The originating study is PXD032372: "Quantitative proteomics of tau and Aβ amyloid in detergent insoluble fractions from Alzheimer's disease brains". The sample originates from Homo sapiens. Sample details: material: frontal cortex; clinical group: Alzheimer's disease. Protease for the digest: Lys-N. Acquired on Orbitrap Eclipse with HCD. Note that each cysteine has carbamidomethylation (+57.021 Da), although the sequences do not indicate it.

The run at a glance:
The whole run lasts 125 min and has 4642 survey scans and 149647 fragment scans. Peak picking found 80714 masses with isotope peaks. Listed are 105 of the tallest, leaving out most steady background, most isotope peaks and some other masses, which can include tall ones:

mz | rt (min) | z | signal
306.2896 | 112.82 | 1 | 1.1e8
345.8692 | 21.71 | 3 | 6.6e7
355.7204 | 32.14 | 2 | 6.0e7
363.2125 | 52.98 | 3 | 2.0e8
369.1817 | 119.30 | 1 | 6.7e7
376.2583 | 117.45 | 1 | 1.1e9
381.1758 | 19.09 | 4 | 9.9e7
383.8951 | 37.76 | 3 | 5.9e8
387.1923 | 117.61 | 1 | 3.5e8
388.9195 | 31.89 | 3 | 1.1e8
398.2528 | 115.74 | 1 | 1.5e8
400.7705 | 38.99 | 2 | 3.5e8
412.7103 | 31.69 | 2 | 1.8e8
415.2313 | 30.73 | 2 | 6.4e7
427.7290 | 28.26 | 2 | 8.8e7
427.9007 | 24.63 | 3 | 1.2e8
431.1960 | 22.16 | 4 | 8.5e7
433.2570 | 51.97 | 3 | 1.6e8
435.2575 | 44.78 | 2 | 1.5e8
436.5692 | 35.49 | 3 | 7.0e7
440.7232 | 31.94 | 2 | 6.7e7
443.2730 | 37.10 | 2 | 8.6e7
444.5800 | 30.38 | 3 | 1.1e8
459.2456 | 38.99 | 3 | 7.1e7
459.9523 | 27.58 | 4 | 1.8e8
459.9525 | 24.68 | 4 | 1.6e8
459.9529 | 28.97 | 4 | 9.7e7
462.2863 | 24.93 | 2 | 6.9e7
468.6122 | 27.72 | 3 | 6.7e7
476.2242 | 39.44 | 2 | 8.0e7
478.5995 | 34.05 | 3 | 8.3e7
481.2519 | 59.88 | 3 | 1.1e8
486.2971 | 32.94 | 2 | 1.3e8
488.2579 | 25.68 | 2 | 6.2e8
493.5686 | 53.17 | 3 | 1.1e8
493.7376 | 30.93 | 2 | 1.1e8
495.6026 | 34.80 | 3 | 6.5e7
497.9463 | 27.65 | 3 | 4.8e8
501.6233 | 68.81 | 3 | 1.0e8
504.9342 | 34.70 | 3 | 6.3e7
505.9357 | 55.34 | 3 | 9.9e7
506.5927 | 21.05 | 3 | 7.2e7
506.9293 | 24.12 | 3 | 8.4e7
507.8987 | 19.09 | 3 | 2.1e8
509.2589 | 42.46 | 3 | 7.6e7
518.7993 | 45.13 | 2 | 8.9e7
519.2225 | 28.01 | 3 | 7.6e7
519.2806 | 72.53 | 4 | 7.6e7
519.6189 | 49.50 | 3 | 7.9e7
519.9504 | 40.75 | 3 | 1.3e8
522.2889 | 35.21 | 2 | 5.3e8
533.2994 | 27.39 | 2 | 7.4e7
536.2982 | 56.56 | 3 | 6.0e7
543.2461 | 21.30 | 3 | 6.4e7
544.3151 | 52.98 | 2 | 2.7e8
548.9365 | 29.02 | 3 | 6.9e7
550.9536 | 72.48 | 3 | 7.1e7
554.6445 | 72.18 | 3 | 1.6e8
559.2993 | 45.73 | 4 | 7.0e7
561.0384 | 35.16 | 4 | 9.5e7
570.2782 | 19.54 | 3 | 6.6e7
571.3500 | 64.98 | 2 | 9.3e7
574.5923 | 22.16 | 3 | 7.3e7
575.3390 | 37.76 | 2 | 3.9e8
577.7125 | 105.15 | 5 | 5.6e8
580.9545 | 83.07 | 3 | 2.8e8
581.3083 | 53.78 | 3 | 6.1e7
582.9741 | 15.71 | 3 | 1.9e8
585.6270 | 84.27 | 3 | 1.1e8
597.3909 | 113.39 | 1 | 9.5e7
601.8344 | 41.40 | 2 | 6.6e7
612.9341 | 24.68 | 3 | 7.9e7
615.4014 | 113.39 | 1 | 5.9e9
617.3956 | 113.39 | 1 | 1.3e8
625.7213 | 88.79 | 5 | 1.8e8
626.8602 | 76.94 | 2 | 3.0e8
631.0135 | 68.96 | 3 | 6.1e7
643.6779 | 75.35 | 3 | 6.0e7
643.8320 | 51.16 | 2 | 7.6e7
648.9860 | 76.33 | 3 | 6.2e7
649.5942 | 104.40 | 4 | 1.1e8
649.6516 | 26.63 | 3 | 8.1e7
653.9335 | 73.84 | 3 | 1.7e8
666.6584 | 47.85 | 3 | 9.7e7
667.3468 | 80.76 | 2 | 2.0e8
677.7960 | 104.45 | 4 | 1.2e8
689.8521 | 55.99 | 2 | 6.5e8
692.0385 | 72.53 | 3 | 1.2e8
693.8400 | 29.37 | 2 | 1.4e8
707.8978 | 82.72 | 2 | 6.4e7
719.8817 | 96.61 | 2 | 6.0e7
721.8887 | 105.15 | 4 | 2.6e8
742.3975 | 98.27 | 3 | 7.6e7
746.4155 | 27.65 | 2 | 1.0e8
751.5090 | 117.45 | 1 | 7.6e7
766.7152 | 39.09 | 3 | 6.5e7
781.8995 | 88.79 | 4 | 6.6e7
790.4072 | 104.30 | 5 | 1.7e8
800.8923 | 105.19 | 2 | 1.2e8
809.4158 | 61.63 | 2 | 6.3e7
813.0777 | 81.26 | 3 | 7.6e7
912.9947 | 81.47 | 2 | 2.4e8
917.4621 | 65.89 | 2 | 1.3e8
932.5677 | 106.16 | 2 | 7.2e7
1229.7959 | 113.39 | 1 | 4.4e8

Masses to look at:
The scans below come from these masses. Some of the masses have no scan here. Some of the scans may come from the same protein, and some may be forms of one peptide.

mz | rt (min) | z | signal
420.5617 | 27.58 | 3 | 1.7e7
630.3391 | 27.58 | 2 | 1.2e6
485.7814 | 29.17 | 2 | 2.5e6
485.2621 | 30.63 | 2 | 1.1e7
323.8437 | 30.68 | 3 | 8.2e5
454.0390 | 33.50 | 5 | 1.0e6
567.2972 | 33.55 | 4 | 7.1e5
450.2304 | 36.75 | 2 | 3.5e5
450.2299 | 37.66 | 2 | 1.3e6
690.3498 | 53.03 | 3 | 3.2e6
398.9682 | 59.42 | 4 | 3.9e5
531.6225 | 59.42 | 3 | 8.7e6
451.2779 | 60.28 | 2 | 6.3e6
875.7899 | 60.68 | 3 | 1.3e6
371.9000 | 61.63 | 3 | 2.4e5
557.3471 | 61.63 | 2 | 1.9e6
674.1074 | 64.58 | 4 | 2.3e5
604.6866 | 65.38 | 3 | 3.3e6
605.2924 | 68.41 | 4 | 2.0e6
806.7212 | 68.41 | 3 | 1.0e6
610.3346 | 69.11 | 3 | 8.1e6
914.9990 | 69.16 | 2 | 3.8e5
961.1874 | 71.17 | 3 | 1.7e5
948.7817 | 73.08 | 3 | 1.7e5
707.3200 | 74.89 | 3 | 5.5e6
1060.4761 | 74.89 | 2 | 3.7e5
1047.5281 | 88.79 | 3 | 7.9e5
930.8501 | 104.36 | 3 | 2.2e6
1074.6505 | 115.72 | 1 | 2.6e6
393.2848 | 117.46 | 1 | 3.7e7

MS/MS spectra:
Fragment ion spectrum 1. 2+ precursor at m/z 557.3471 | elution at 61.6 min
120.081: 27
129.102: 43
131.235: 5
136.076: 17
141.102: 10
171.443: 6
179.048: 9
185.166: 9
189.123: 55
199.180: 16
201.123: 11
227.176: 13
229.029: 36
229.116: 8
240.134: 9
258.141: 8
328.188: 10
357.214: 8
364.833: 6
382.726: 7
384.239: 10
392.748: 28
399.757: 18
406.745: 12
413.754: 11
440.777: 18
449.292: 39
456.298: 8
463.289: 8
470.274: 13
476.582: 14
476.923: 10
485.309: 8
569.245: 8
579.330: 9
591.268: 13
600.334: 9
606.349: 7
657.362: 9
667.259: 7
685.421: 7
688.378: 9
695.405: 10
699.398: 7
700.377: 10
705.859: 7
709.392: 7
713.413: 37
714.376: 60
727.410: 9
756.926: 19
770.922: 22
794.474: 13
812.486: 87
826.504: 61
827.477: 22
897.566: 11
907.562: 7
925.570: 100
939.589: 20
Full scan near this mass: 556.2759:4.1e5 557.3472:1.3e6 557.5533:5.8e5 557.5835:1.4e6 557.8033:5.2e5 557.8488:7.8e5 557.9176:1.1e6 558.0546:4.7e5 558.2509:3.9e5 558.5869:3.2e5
Best hit: KEKVDLVLLG
Match probability: 99%
Matched peaks: 189.123 y2, 258.141 b2, 485.309 b4, 600.334 b5, 713.413 b6, 357.214 b6(2+), 812.486 b7, 406.745 b7(2+), 925.570 b8, 463.289 b8(2+), 240.134 b2-18, 695.405 b6-18, 794.474 b7-18, 907.562 b8-18, 685.421 a6, 328.188 internal VDL

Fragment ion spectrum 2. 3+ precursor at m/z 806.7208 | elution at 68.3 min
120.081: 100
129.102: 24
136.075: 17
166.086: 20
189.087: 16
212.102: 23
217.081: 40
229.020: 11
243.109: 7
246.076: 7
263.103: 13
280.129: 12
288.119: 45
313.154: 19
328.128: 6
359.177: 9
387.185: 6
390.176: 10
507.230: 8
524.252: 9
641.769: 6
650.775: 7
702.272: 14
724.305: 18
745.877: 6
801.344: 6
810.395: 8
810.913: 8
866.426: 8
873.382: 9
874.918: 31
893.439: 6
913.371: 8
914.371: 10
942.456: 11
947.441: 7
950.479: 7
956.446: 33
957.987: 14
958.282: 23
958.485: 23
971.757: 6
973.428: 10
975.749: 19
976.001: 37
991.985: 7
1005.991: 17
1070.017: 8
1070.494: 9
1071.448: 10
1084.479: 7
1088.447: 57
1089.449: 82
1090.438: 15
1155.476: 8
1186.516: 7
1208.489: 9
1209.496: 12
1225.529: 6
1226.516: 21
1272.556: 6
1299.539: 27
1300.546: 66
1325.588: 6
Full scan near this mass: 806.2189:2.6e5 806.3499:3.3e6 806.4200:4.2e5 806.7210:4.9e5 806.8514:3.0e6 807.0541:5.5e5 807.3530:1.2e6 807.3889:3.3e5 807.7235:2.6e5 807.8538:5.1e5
Best hit: KLGKADETKDEQFEEYVQNF
Match probability: 90%
Matched peaks: 166.086 y1, 280.129 y2, 745.877 b13(2+), 810.395 b14(2+), 874.918 b15(2+), 956.446 b16(2+), 1005.991 b17(2+), 1070.017 b18(2+), 263.103 y2-17, 390.176 y3-18, 1186.516 y9-17, 947.441 b16-18(2+), 120.081 imm F, 136.075 imm Y

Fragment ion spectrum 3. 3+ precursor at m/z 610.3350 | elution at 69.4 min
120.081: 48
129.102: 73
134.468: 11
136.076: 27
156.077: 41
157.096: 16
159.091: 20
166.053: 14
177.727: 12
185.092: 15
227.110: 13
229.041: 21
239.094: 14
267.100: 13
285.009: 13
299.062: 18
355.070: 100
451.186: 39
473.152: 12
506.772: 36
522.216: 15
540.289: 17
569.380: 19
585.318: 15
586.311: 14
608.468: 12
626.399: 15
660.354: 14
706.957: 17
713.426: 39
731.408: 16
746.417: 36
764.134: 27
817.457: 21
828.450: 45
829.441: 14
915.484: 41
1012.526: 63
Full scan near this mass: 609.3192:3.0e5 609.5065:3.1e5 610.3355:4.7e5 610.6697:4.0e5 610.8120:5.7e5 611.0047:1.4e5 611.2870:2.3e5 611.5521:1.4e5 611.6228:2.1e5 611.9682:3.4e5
Best hit: KAFTIQGAPSDSGPLRIA
Match probability: 90%
Matched peaks: 569.380 y5, 626.399 y6, 713.426 y7, 828.450 y8, 915.484 y9, 1012.526 y10, 506.772 y10(2+), 746.417 b7, 817.457 b8, 120.081 imm F

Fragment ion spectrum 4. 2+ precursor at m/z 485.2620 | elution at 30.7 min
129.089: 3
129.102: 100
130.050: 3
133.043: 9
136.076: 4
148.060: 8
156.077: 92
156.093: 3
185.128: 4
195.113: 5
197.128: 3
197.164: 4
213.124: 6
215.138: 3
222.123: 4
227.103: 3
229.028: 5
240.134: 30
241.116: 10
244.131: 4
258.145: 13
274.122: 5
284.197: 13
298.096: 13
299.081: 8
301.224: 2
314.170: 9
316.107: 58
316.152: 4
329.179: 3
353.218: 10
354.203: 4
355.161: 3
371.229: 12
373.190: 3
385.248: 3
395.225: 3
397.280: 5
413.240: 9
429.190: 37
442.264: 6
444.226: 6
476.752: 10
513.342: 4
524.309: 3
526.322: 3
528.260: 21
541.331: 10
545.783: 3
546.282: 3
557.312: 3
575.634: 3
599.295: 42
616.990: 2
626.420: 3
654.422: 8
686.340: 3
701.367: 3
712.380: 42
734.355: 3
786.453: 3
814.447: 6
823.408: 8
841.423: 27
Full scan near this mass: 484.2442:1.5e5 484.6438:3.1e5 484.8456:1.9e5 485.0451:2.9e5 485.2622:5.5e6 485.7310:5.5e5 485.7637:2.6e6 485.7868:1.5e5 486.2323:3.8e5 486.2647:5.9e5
Best hit: KEIAVLCH
Match probability: 99%
Matched peaks: 156.077 y1, 316.107 y2, 429.190 y3, 528.260 y4, 599.295 y5, 712.380 y6, 841.423 y7, 258.145 b2, 371.229 b3, 442.264 b4, 541.331 b5, 654.422 b6, 814.447 b7, 298.096 y2-18, 823.408 y7-18, 240.134 b2-18, 241.116 b2-17, 353.218 b3-18, 354.203 b3-17, 213.124 b4-17(2+), 524.309 b5-17, 513.342 a5, 626.420 a6, 786.453 a7, 476.752 prec-17(2+), 185.128 internal IA, 274.122 internal LC, 284.197 internal IAV, 314.170 internal EIA, 373.190 internal VLC, 397.280 internal IAVL, 413.240 internal EIAV, 444.226 internal AVLC, 133.043 imm C(cam)

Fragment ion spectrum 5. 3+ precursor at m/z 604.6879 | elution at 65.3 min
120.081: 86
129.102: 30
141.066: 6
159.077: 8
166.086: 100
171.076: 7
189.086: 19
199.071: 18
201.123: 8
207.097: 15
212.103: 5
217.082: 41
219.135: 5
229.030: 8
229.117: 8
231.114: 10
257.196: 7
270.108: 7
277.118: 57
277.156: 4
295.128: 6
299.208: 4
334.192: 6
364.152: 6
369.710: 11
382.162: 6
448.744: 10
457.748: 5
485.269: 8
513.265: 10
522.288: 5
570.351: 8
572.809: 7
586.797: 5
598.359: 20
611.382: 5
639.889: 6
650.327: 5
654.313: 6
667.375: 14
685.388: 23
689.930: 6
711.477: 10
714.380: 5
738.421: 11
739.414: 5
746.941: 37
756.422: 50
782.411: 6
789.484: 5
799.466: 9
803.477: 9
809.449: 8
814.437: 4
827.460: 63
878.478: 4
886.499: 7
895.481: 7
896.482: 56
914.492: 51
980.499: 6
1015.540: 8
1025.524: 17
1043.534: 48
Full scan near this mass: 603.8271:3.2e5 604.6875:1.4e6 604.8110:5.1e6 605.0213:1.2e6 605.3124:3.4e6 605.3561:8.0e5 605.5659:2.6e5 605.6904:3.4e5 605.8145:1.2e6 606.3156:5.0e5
Best hit: KKIEVIKPGDLGVDLTS
Match probability: 90%
Matched peaks: 207.097 y2, 257.196 b2, 129.102 b2(2+), 711.477 b6, 611.382 b11(2+), 639.889 b12(2+), 746.941 b14(2+), 803.477 b15(2+), 189.086 y2-18, 738.421 b14-17(2+)
Probably mixed in: KGLGEISAASEF (2+), giving 166.086 y1, 295.128 y2, 299.208 b3, 382.162 y3, 485.269 b5, 685.388 b7, 756.422 b8, 827.460 b9, 914.492 b10, 1043.534 b11

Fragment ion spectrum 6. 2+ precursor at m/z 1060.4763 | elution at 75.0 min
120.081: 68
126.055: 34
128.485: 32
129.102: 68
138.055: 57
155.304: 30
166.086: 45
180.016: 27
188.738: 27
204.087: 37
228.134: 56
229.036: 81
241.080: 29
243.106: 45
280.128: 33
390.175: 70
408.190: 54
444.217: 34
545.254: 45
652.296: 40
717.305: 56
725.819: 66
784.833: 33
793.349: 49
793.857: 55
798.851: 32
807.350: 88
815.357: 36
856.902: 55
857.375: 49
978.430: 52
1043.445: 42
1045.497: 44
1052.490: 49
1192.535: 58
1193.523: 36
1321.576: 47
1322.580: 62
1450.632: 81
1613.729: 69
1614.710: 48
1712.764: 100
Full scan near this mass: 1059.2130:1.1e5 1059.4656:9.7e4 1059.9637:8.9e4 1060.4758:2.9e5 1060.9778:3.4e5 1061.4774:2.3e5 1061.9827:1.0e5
Against scan 2, the neutral mass is about 298.20 Da lighter. Shared peaks include that scan's y1 and y2. Moved by the same mass, divided by the ion's charge: that scan's b15(2+) to 725.819 (b12(2+) here), b16(2+) to 807.350 (b13(2+) here), b17(2+) to 856.902 (b14(2+) here).
Best hit: KADETKDEQFEEYVQNF
Match probability: 99%
Matched peaks: 166.086 y1, 280.128 y2, 408.190 y3, 444.217 b4, 545.254 b5, 1045.497 b9, 1192.535 b10, 1321.576 b11, 1450.632 b12, 725.819 b12(2+), 807.350 b13(2+), 1712.764 b14, 856.902 b14(2+), 390.175 y3-18, 652.296 b11-18(2+), 717.305 b12-17(2+), 798.851 b13-17(2+), 228.134 internal VQ, 243.106 internal QN, 120.081 imm F, 1322.580 b11 M+1

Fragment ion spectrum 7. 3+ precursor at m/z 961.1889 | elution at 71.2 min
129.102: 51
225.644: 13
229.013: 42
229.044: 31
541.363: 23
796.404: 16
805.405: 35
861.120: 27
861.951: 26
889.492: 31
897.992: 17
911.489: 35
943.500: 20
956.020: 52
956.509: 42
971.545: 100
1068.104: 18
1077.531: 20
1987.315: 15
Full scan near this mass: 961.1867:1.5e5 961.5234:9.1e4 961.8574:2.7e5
Best hit: KLSVISVEDPPQRTAGVKVETTEDLVA
Match probability: 60%
Matched peaks: 956.020 y18(2+), 541.363 b5, 971.545 b9, 889.492 b17(2+)

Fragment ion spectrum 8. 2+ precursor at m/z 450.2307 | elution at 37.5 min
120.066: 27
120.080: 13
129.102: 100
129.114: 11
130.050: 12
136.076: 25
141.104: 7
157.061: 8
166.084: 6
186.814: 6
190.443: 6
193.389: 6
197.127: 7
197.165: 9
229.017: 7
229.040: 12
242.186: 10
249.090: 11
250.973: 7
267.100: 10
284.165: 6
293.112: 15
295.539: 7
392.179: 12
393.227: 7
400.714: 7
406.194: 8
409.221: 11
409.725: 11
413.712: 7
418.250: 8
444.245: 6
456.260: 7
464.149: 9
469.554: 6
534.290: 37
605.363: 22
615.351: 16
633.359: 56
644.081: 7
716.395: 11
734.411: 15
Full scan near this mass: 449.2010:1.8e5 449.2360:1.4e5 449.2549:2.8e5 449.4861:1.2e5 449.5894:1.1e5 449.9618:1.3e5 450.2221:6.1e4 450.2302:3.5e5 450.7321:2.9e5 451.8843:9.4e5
Best hit: KLYEVM[Oxidation]T
Match probability: 99%
Matched peaks: 120.066 y1, 267.100 y2, 242.186 b2, 534.290 b4, 633.359 b5, 249.090 y2-18, 615.351 b5-18, 716.395 b6-64, 605.363 a5, 392.179 internal YEV, 406.194 internal LYE, 136.076 imm Y

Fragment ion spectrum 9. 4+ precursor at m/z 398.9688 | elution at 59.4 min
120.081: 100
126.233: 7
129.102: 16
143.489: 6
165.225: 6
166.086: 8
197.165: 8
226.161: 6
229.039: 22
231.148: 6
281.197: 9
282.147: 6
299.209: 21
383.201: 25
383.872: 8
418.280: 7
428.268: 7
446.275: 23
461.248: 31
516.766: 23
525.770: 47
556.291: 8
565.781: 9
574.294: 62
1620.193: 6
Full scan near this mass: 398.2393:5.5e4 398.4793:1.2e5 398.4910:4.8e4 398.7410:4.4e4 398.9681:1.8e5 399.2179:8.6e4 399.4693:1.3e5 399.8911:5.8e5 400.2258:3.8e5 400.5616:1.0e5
Best hit: KGLFPENFTRRLD
Match probability: 90%
Matched peaks: 461.248 y7(2+), 525.770 y8(2+), 574.294 y9(2+), 383.201 y9(3+), 299.209 b3, 446.275 b4, 516.766 y8-18(2+), 565.781 y9-17(2+), 281.197 b3-18, 428.268 b4-18, 418.280 a4, 120.081 imm F

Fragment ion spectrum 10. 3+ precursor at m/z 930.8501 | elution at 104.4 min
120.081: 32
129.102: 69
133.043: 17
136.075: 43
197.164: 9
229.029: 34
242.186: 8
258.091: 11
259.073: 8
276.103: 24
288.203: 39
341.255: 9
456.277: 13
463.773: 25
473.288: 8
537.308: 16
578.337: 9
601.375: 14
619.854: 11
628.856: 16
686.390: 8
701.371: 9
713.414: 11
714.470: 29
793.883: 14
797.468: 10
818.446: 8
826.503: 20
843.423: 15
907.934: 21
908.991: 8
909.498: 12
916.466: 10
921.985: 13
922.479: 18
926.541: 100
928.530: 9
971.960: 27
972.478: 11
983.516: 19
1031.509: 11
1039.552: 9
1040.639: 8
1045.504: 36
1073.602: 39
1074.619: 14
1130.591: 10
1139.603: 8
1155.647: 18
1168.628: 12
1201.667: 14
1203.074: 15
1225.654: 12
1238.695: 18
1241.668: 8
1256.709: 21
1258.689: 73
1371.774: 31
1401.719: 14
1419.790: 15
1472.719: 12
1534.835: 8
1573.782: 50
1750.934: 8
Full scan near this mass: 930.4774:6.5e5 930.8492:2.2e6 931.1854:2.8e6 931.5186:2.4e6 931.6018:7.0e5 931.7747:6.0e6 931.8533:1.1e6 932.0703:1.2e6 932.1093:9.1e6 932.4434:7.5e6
Best hit: KLVDGSLLTLDTYLGQFPDIKNRIA
Match probability: 99%
Matched peaks: 473.288 y4, 601.375 y5, 714.470 y6, 926.541 y8, 463.773 y8(2+), 1073.602 y9, 537.308 y9(2+), 1201.667 y10, 1258.689 y11, 1371.774 y12, 686.390 y12(2+), 1534.835 y13, 818.446 y14(2+), 1750.934 y15, 1039.552 y18(2+), 1139.603 y20(2+), 1225.654 y22(2+), 242.186 b2, 341.255 b3, 456.277 b4, 713.414 b7, 826.503 b8, 1040.639 b10, 1155.647 b11, 578.337 b11(2+), 1256.709 b12, 628.856 b12(2+), 1419.790 b13, 909.498 y8-17, 1241.668 y11-17, 1238.695 b12-18, 619.854 b12-18(2+), 701.371 b13-18(2+), 120.081 imm F, 136.075 imm Y

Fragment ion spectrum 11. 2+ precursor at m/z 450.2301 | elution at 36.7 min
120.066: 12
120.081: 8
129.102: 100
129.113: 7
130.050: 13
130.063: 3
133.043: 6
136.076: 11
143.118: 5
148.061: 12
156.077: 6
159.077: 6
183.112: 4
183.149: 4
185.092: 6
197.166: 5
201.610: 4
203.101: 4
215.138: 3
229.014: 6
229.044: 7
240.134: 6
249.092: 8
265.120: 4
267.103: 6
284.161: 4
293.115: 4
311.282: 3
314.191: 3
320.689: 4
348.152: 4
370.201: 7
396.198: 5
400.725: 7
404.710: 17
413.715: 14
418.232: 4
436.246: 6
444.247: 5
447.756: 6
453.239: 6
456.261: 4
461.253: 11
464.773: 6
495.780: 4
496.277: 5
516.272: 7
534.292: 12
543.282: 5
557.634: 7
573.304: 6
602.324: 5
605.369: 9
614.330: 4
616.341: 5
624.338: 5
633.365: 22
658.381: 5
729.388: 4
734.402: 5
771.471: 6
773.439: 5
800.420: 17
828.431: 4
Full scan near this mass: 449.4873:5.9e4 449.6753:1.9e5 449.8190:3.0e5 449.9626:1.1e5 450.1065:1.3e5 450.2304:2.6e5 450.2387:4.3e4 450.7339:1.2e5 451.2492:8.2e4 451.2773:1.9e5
The same precursor as scan 8. The peaks in common include scan 8's b4, b5, y1 and y2.
Best hit: KLYEVM[Oxidation]T
Match probability: 90%
Matched peaks: 120.066 y1, 267.103 y2, 534.292 b4, 633.365 b5, 203.101 y2-64, 249.092 y2-18, 348.152 y3-18, 516.272 b4-18, 616.341 b5-17, 605.369 a5, 418.232 prec-64(2+), 136.076 imm Y

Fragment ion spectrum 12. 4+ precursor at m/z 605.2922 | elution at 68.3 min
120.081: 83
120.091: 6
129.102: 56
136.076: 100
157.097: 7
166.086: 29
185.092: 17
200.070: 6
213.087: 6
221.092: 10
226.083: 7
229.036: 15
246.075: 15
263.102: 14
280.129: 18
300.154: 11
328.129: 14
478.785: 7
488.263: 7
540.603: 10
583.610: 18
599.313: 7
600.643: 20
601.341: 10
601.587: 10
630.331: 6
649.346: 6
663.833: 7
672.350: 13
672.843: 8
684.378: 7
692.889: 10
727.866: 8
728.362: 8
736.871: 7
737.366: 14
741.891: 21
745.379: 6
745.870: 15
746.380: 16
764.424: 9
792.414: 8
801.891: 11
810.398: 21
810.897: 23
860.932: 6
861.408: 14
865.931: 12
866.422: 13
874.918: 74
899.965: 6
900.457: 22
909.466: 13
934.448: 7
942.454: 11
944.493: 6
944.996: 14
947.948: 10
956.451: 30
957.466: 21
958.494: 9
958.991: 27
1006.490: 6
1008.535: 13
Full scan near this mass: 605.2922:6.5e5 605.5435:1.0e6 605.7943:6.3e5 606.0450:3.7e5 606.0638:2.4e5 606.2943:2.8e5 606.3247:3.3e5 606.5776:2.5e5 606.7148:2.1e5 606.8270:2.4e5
Same neutral mass as scan 2, at another charge and at about the same time. Recurring here: scan 2's b13(2+), b14(2+), b15(2+), b16(2+), y1 and y2.
Best hit: KLGKADETKDEQFEEYVQNF
Match probability: 90%
Matched peaks: 166.086 y1, 280.129 y2, 672.350 b12(2+), 745.870 b13(2+), 810.398 b14(2+), 540.603 b14(3+), 874.918 b15(2+), 583.610 b15(3+), 956.451 b16(2+), 263.102 y2-17, 599.313 b11-18(2+), 663.833 b12-17(2+), 736.871 b13-18(2+), 737.366 b13-17(2+), 801.891 b14-17(2+), 947.948 b16-17(2+), 120.081 imm F, 136.076 imm Y, 810.897 b14(2+) M+1

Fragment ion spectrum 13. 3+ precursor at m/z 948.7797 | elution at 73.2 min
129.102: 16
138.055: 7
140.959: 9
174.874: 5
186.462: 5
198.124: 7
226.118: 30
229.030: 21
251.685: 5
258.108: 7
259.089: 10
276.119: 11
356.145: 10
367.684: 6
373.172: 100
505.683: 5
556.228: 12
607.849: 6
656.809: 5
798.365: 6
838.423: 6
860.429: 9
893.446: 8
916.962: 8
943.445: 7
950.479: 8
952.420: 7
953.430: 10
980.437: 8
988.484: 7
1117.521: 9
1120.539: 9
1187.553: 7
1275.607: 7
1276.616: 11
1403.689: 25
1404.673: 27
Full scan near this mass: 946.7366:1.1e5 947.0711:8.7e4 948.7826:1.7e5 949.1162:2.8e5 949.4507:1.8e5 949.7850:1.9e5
Best hit: KIGTETTEGAESAQPEAEELEATVPQE
Match probability: 90%
Matched peaks: 276.119 y2, 373.172 y3, 860.429 b8, 988.484 b10, 1117.521 b11, 1275.607 b13, 1403.689 b14, 258.108 y2-18, 259.089 y2-17, 356.145 y3-17, 1187.553 b12-17, 1276.616 b25-17(2+), 198.124 internal QP-28, 226.118 internal QP, 556.228 internal PEAEE

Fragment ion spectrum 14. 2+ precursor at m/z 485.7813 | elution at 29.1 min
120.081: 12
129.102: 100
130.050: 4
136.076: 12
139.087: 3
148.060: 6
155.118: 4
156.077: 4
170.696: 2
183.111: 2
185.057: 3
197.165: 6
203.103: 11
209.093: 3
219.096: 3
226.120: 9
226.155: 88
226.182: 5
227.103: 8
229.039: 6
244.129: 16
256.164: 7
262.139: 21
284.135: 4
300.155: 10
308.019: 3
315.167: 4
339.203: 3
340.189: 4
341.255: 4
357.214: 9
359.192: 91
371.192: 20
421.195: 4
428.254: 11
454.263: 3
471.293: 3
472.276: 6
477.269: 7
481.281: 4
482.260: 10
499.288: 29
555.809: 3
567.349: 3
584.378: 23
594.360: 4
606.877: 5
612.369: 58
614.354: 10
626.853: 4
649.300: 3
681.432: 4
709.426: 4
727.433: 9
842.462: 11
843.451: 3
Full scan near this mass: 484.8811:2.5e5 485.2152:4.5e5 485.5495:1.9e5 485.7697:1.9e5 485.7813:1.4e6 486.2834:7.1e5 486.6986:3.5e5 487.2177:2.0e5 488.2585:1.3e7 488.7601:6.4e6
Best hit: KDLAAIPKD
Match probability: 99%
Matched peaks: 262.139 y2, 359.192 y3, 472.276 y4, 614.354 y6, 727.433 y7, 842.462 y8, 244.129 b2, 357.214 b3, 428.254 b4, 499.288 b5, 612.369 b6, 709.426 b7, 454.263 y4-18, 226.120 b2-18, 227.103 b2-17, 339.203 b3-18, 340.189 b3-17, 481.281 b5-18, 482.260 b5-17, 594.360 b6-18, 471.293 a5, 584.378 a6, 681.432 a7, 477.269 prec-17(2+), 226.155 internal PK, 256.164 internal LAA, 300.155 internal DLA, 371.192 internal DLAA

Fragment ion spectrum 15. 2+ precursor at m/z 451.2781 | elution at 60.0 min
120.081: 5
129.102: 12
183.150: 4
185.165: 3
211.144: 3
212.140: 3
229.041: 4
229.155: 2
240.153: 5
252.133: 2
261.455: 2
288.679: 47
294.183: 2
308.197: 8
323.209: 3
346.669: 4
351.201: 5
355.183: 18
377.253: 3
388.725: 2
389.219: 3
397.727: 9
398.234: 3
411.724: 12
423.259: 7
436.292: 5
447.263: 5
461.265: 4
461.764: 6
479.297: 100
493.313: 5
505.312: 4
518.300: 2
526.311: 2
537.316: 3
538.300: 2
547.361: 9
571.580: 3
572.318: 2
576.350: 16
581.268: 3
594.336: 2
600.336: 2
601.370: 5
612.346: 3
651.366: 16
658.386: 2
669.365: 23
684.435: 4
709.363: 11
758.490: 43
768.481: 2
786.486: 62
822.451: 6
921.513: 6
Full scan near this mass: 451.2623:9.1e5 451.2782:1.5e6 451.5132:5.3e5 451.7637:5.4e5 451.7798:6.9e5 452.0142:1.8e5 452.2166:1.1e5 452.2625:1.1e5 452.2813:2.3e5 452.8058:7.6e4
Best hit: KGPPVPPLP
Match probability: 99%
Matched peaks: 229.155 y2, 423.259 y4, 479.297 b5, 240.153 b5(2+), 576.350 b6, 288.679 b6(2+), 786.486 b8, 211.144 y2-18, 308.197 y3-18, 768.481 b8-18, 758.490 a8, 252.133 internal GPP, 294.183 internal PPV, 351.201 internal GPPV, 601.370 internal PPVPPL

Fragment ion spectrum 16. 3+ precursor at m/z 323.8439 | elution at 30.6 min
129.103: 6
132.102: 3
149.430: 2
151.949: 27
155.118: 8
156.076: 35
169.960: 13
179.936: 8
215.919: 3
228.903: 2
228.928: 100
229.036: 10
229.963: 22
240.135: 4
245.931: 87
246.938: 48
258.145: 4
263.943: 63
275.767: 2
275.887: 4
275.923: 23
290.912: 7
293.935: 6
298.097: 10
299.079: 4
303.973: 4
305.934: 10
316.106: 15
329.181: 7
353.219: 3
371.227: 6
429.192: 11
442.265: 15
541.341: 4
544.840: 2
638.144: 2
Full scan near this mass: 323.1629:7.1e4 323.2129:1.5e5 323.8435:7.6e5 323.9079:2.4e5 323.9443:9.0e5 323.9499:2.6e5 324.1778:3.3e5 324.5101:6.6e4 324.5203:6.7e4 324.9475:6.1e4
The same neutral mass as scan 4, in a different charge state and at about the same time. Recurring here: scan 4's b2, b3, b4, b5, y1, y2 and y3.
Best hit: KEIAVLCH
Match probability: 99%
Matched peaks: 156.076 y1, 316.106 y2, 429.192 y3, 258.145 b2, 371.227 b3, 442.265 b4, 541.341 b5, 298.097 y2-18, 240.135 b2-18, 353.219 b3-18

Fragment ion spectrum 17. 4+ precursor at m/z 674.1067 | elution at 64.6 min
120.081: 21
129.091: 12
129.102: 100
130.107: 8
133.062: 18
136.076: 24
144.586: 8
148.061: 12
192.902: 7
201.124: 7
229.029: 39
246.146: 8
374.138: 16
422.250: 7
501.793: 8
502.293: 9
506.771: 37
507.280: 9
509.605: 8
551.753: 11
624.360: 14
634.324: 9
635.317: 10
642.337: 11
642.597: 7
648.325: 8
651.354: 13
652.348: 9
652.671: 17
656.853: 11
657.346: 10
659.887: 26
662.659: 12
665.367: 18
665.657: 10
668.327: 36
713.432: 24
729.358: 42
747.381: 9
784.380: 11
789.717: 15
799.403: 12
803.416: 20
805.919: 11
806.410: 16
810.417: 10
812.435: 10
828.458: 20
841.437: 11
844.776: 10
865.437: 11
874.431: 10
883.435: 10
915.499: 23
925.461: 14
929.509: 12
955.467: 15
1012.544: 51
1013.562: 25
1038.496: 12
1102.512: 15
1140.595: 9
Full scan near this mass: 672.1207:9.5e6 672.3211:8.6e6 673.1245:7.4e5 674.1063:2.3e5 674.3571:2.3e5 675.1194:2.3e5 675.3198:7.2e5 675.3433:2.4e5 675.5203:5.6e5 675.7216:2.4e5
Against scan 3, this peptide measures about 864.41 Da heavier. Shared peaks include scan 3's y7, y8, y9, y10 and y10(2+).
Best hit: KLGDQHADKAFTIQGAPSDSGPLRIA
Match probability: 60%
Matched peaks: 713.432 y7, 828.458 y8, 915.499 y9, 1012.544 y10, 506.771 y10(2+), 1140.595 y12, 805.919 b15(2+), 841.437 b16(2+), 648.325 b12-17(2+), 120.081 imm F

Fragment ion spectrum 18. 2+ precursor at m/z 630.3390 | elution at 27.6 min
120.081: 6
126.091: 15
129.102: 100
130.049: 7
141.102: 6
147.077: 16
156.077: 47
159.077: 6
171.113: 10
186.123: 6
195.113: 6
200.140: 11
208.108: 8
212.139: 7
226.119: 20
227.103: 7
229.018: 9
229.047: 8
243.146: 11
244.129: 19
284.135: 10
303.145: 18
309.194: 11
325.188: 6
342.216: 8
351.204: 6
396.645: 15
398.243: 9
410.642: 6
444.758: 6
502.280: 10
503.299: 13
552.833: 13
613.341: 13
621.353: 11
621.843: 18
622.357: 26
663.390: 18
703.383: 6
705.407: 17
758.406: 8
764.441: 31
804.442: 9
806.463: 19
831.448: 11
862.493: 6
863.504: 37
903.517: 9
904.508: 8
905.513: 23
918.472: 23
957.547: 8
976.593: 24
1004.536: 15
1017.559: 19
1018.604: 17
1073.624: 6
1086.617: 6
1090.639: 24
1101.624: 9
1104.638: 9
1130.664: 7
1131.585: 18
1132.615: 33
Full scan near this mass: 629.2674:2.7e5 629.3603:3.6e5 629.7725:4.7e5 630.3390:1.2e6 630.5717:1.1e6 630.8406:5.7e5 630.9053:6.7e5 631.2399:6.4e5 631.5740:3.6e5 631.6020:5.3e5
Best hit: KNVSSLEAKFH
Match probability: 99%
Matched peaks: 156.077 y1, 303.145 y2, 502.280 y4, 831.448 y7, 918.472 y8, 1131.585 y10, 243.146 b2, 342.216 b3, 758.406 b7, 957.547 b9, 226.119 b2-17, 325.188 b3-17, 120.081 imm F

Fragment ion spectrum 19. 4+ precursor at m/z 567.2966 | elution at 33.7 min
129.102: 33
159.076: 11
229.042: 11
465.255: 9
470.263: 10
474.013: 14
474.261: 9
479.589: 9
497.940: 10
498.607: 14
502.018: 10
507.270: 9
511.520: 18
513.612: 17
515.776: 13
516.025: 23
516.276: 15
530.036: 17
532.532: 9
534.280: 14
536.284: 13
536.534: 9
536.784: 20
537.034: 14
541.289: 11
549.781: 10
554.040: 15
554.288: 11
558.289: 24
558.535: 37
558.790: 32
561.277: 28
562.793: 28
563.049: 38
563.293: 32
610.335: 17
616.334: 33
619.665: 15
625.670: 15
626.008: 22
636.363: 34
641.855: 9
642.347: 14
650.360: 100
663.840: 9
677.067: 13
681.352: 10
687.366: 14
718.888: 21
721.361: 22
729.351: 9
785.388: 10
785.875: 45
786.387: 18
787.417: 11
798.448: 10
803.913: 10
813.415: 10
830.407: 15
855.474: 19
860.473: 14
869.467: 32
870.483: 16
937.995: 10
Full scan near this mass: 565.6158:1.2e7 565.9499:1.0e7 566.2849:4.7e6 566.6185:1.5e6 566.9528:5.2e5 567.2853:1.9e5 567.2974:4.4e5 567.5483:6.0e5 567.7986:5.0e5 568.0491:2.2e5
Best hit: KTRSLPDRTPFHTSLHQGTS
Match probability: 90%
Matched peaks: 729.351 y7, 830.407 y8, 798.448 b7, 650.360 b11(2+), 718.888 b12(2+), 479.589 b12(3+), 869.467 b15(2+), 937.995 b16(2+), 625.670 b16(3+), 687.366 b18(3+), 641.855 b11-17(2+), 803.913 b14-18(2+), 860.473 b15-18(2+), 562.793 prec-18(4+), 563.049 prec-17(4+), 626.008 b16(3+) M+1

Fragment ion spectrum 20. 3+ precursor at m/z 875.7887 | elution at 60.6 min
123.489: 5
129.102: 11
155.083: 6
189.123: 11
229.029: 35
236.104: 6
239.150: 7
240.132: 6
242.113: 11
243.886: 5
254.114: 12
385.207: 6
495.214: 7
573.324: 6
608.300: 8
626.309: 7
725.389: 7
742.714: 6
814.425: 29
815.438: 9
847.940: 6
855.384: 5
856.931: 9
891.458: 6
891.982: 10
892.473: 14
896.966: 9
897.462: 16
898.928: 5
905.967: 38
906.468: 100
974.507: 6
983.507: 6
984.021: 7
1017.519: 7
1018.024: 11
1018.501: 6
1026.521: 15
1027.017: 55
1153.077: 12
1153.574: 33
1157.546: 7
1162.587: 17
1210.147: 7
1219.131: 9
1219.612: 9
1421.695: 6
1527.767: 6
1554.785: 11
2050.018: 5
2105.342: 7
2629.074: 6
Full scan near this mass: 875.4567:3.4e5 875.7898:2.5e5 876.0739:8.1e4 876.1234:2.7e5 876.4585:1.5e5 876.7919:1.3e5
Best hit: KQ[Deamidated]PLTSPGSVSPSRDSSVPGSPSSIVA
Match probability: 55%
Matched peaks: 189.123 y2, 573.324 y6, 814.425 y9, 897.462 b9, 856.931 b17(2+), 906.468 b18(2+), 983.507 b20(2+), 1027.017 b21(2+), 1162.587 b24(2+), 1219.131 b25(2+), 240.132 b2-18, 974.507 b20-18(2+), 1018.024 b21-18(2+), 1018.501 b21-17(2+), 1153.574 b24-18(2+), 155.083 internal PG, 242.113 internal SPG

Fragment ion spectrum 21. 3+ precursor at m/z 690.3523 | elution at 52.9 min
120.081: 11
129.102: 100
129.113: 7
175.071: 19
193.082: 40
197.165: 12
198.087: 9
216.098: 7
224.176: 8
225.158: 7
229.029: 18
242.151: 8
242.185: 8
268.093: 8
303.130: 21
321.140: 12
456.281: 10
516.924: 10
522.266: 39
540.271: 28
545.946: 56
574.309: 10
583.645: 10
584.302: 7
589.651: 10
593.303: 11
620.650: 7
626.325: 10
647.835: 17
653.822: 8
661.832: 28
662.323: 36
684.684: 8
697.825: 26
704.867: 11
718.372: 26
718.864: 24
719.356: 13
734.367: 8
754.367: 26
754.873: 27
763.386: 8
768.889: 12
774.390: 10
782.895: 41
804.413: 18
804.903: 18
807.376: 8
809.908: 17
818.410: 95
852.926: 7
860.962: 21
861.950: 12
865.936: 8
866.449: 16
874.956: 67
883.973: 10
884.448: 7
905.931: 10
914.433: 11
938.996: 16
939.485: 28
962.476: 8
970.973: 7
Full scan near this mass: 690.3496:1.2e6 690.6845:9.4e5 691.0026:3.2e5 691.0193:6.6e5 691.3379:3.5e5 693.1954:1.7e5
Best hit: KLVDYDSARHHLEALQSS
Match probability: 99%
Matched peaks: 193.082 y2, 321.140 y3, 884.448 y8, 807.376 y14(2+), 914.433 y16(2+), 970.973 y17(2+), 242.185 b2, 456.281 b4, 734.367 b6, 593.303 b10(2+), 661.832 b11(2+), 718.372 b12(2+), 782.895 b13(2+), 818.410 b14(2+), 874.956 b15(2+), 175.071 y2-18, 303.130 y3-18, 224.176 b2-18, 225.158 b2-17, 584.302 b10-18(2+), 774.390 b13-17(2+), 809.908 b14-17(2+), 198.087 internal QS-18, 216.098 internal QS, 242.151 internal LQ, 129.113 imm R

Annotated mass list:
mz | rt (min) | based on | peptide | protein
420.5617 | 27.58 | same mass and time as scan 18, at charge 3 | KNVSSLEAKFH | AMPH
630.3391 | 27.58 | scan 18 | KNVSSLEAKFH | AMPH
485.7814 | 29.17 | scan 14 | KDLAAIPKD | DMTN
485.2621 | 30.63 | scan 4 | KEIAVLCH | AMPH
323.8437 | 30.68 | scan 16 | KEIAVLCH | AMPH
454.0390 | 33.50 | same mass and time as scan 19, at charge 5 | KTRSLPDRTPFHTSLHQGTS | DMTN
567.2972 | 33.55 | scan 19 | KTRSLPDRTPFHTSLHQGTS | DMTN
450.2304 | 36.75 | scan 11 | KLYEVM[Oxidation]T | AMPH
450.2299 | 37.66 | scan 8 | KLYEVM[Oxidation]T | AMPH
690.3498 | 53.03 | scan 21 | KLVDYDSARHHLEALQSS | AMPH
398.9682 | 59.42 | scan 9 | KGLFPENFTRRLD | AMPH
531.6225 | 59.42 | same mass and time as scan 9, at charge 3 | KGLFPENFTRRLD | AMPH
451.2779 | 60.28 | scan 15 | KGPPVPPLP | AMPH
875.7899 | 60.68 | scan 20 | KQ[Deamidated]PLTSPGSVSPSRDSSVPGSPSSIVA (uncertain) | DMTN, if the peptide is right
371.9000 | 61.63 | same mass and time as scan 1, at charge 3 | KEKVDLVLLG | ETFB
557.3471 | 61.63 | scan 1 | KEKVDLVLLG | ETFB
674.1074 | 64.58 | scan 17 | KLGDQHADKAFTIQGAPSDSGPLRIA (uncertain) | AMPH, if the peptide is right
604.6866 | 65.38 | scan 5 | KKIEVIKPGDLGVDLTS | ETFB
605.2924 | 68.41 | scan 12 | KLGKADETKDEQFEEYVQNF | AMPH
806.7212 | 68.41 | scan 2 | KLGKADETKDEQFEEYVQNF | AMPH
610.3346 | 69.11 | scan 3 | KAFTIQGAPSDSGPLRIA | AMPH
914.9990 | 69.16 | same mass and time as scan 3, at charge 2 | KAFTIQGAPSDSGPLRIA | AMPH
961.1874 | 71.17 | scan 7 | KLSVISVEDPPQRTAGVKVETTEDLVA (uncertain) | ETFB, if the peptide is right
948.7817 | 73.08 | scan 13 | KIGTETTEGAESAQPEAEELEATVPQE | AMPH
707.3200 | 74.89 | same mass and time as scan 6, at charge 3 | KADETKDEQFEEYVQNF | AMPH
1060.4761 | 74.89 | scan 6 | KADETKDEQFEEYVQNF | AMPH
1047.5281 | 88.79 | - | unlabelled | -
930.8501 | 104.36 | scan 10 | KLVDGSLLTLDTYLGQFPDIKNRIA | AMPH
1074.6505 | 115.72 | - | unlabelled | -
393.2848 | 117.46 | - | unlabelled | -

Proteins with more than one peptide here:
- Scans 1 and 5: 2 peptides of Electron transfer flavoprotein subunit beta (ETFB, P38117). These scans cover residues 114-123 and 204-220 of its 255 residues. Scan 7 may belong here too.
- Scans 2, 3, 4, 6, 8, 9, 10, 11, 12, 13, 15, 16, 18 and 21: 11 peptides of Amphiphysin (AMPH, P49418). These scans cover residues 27-46, 112-136, 141-158, 207-232, 241-258, 299-307, 511-537 and 683-695 of its 695 residues. Scan 17 may belong here too.
- Scans 14 and 19: 2 peptides of Dematin (DMTN, Q08495). These scans cover residues 42-50 and 266-285 of its 405 residues. Scan 20 may belong here too.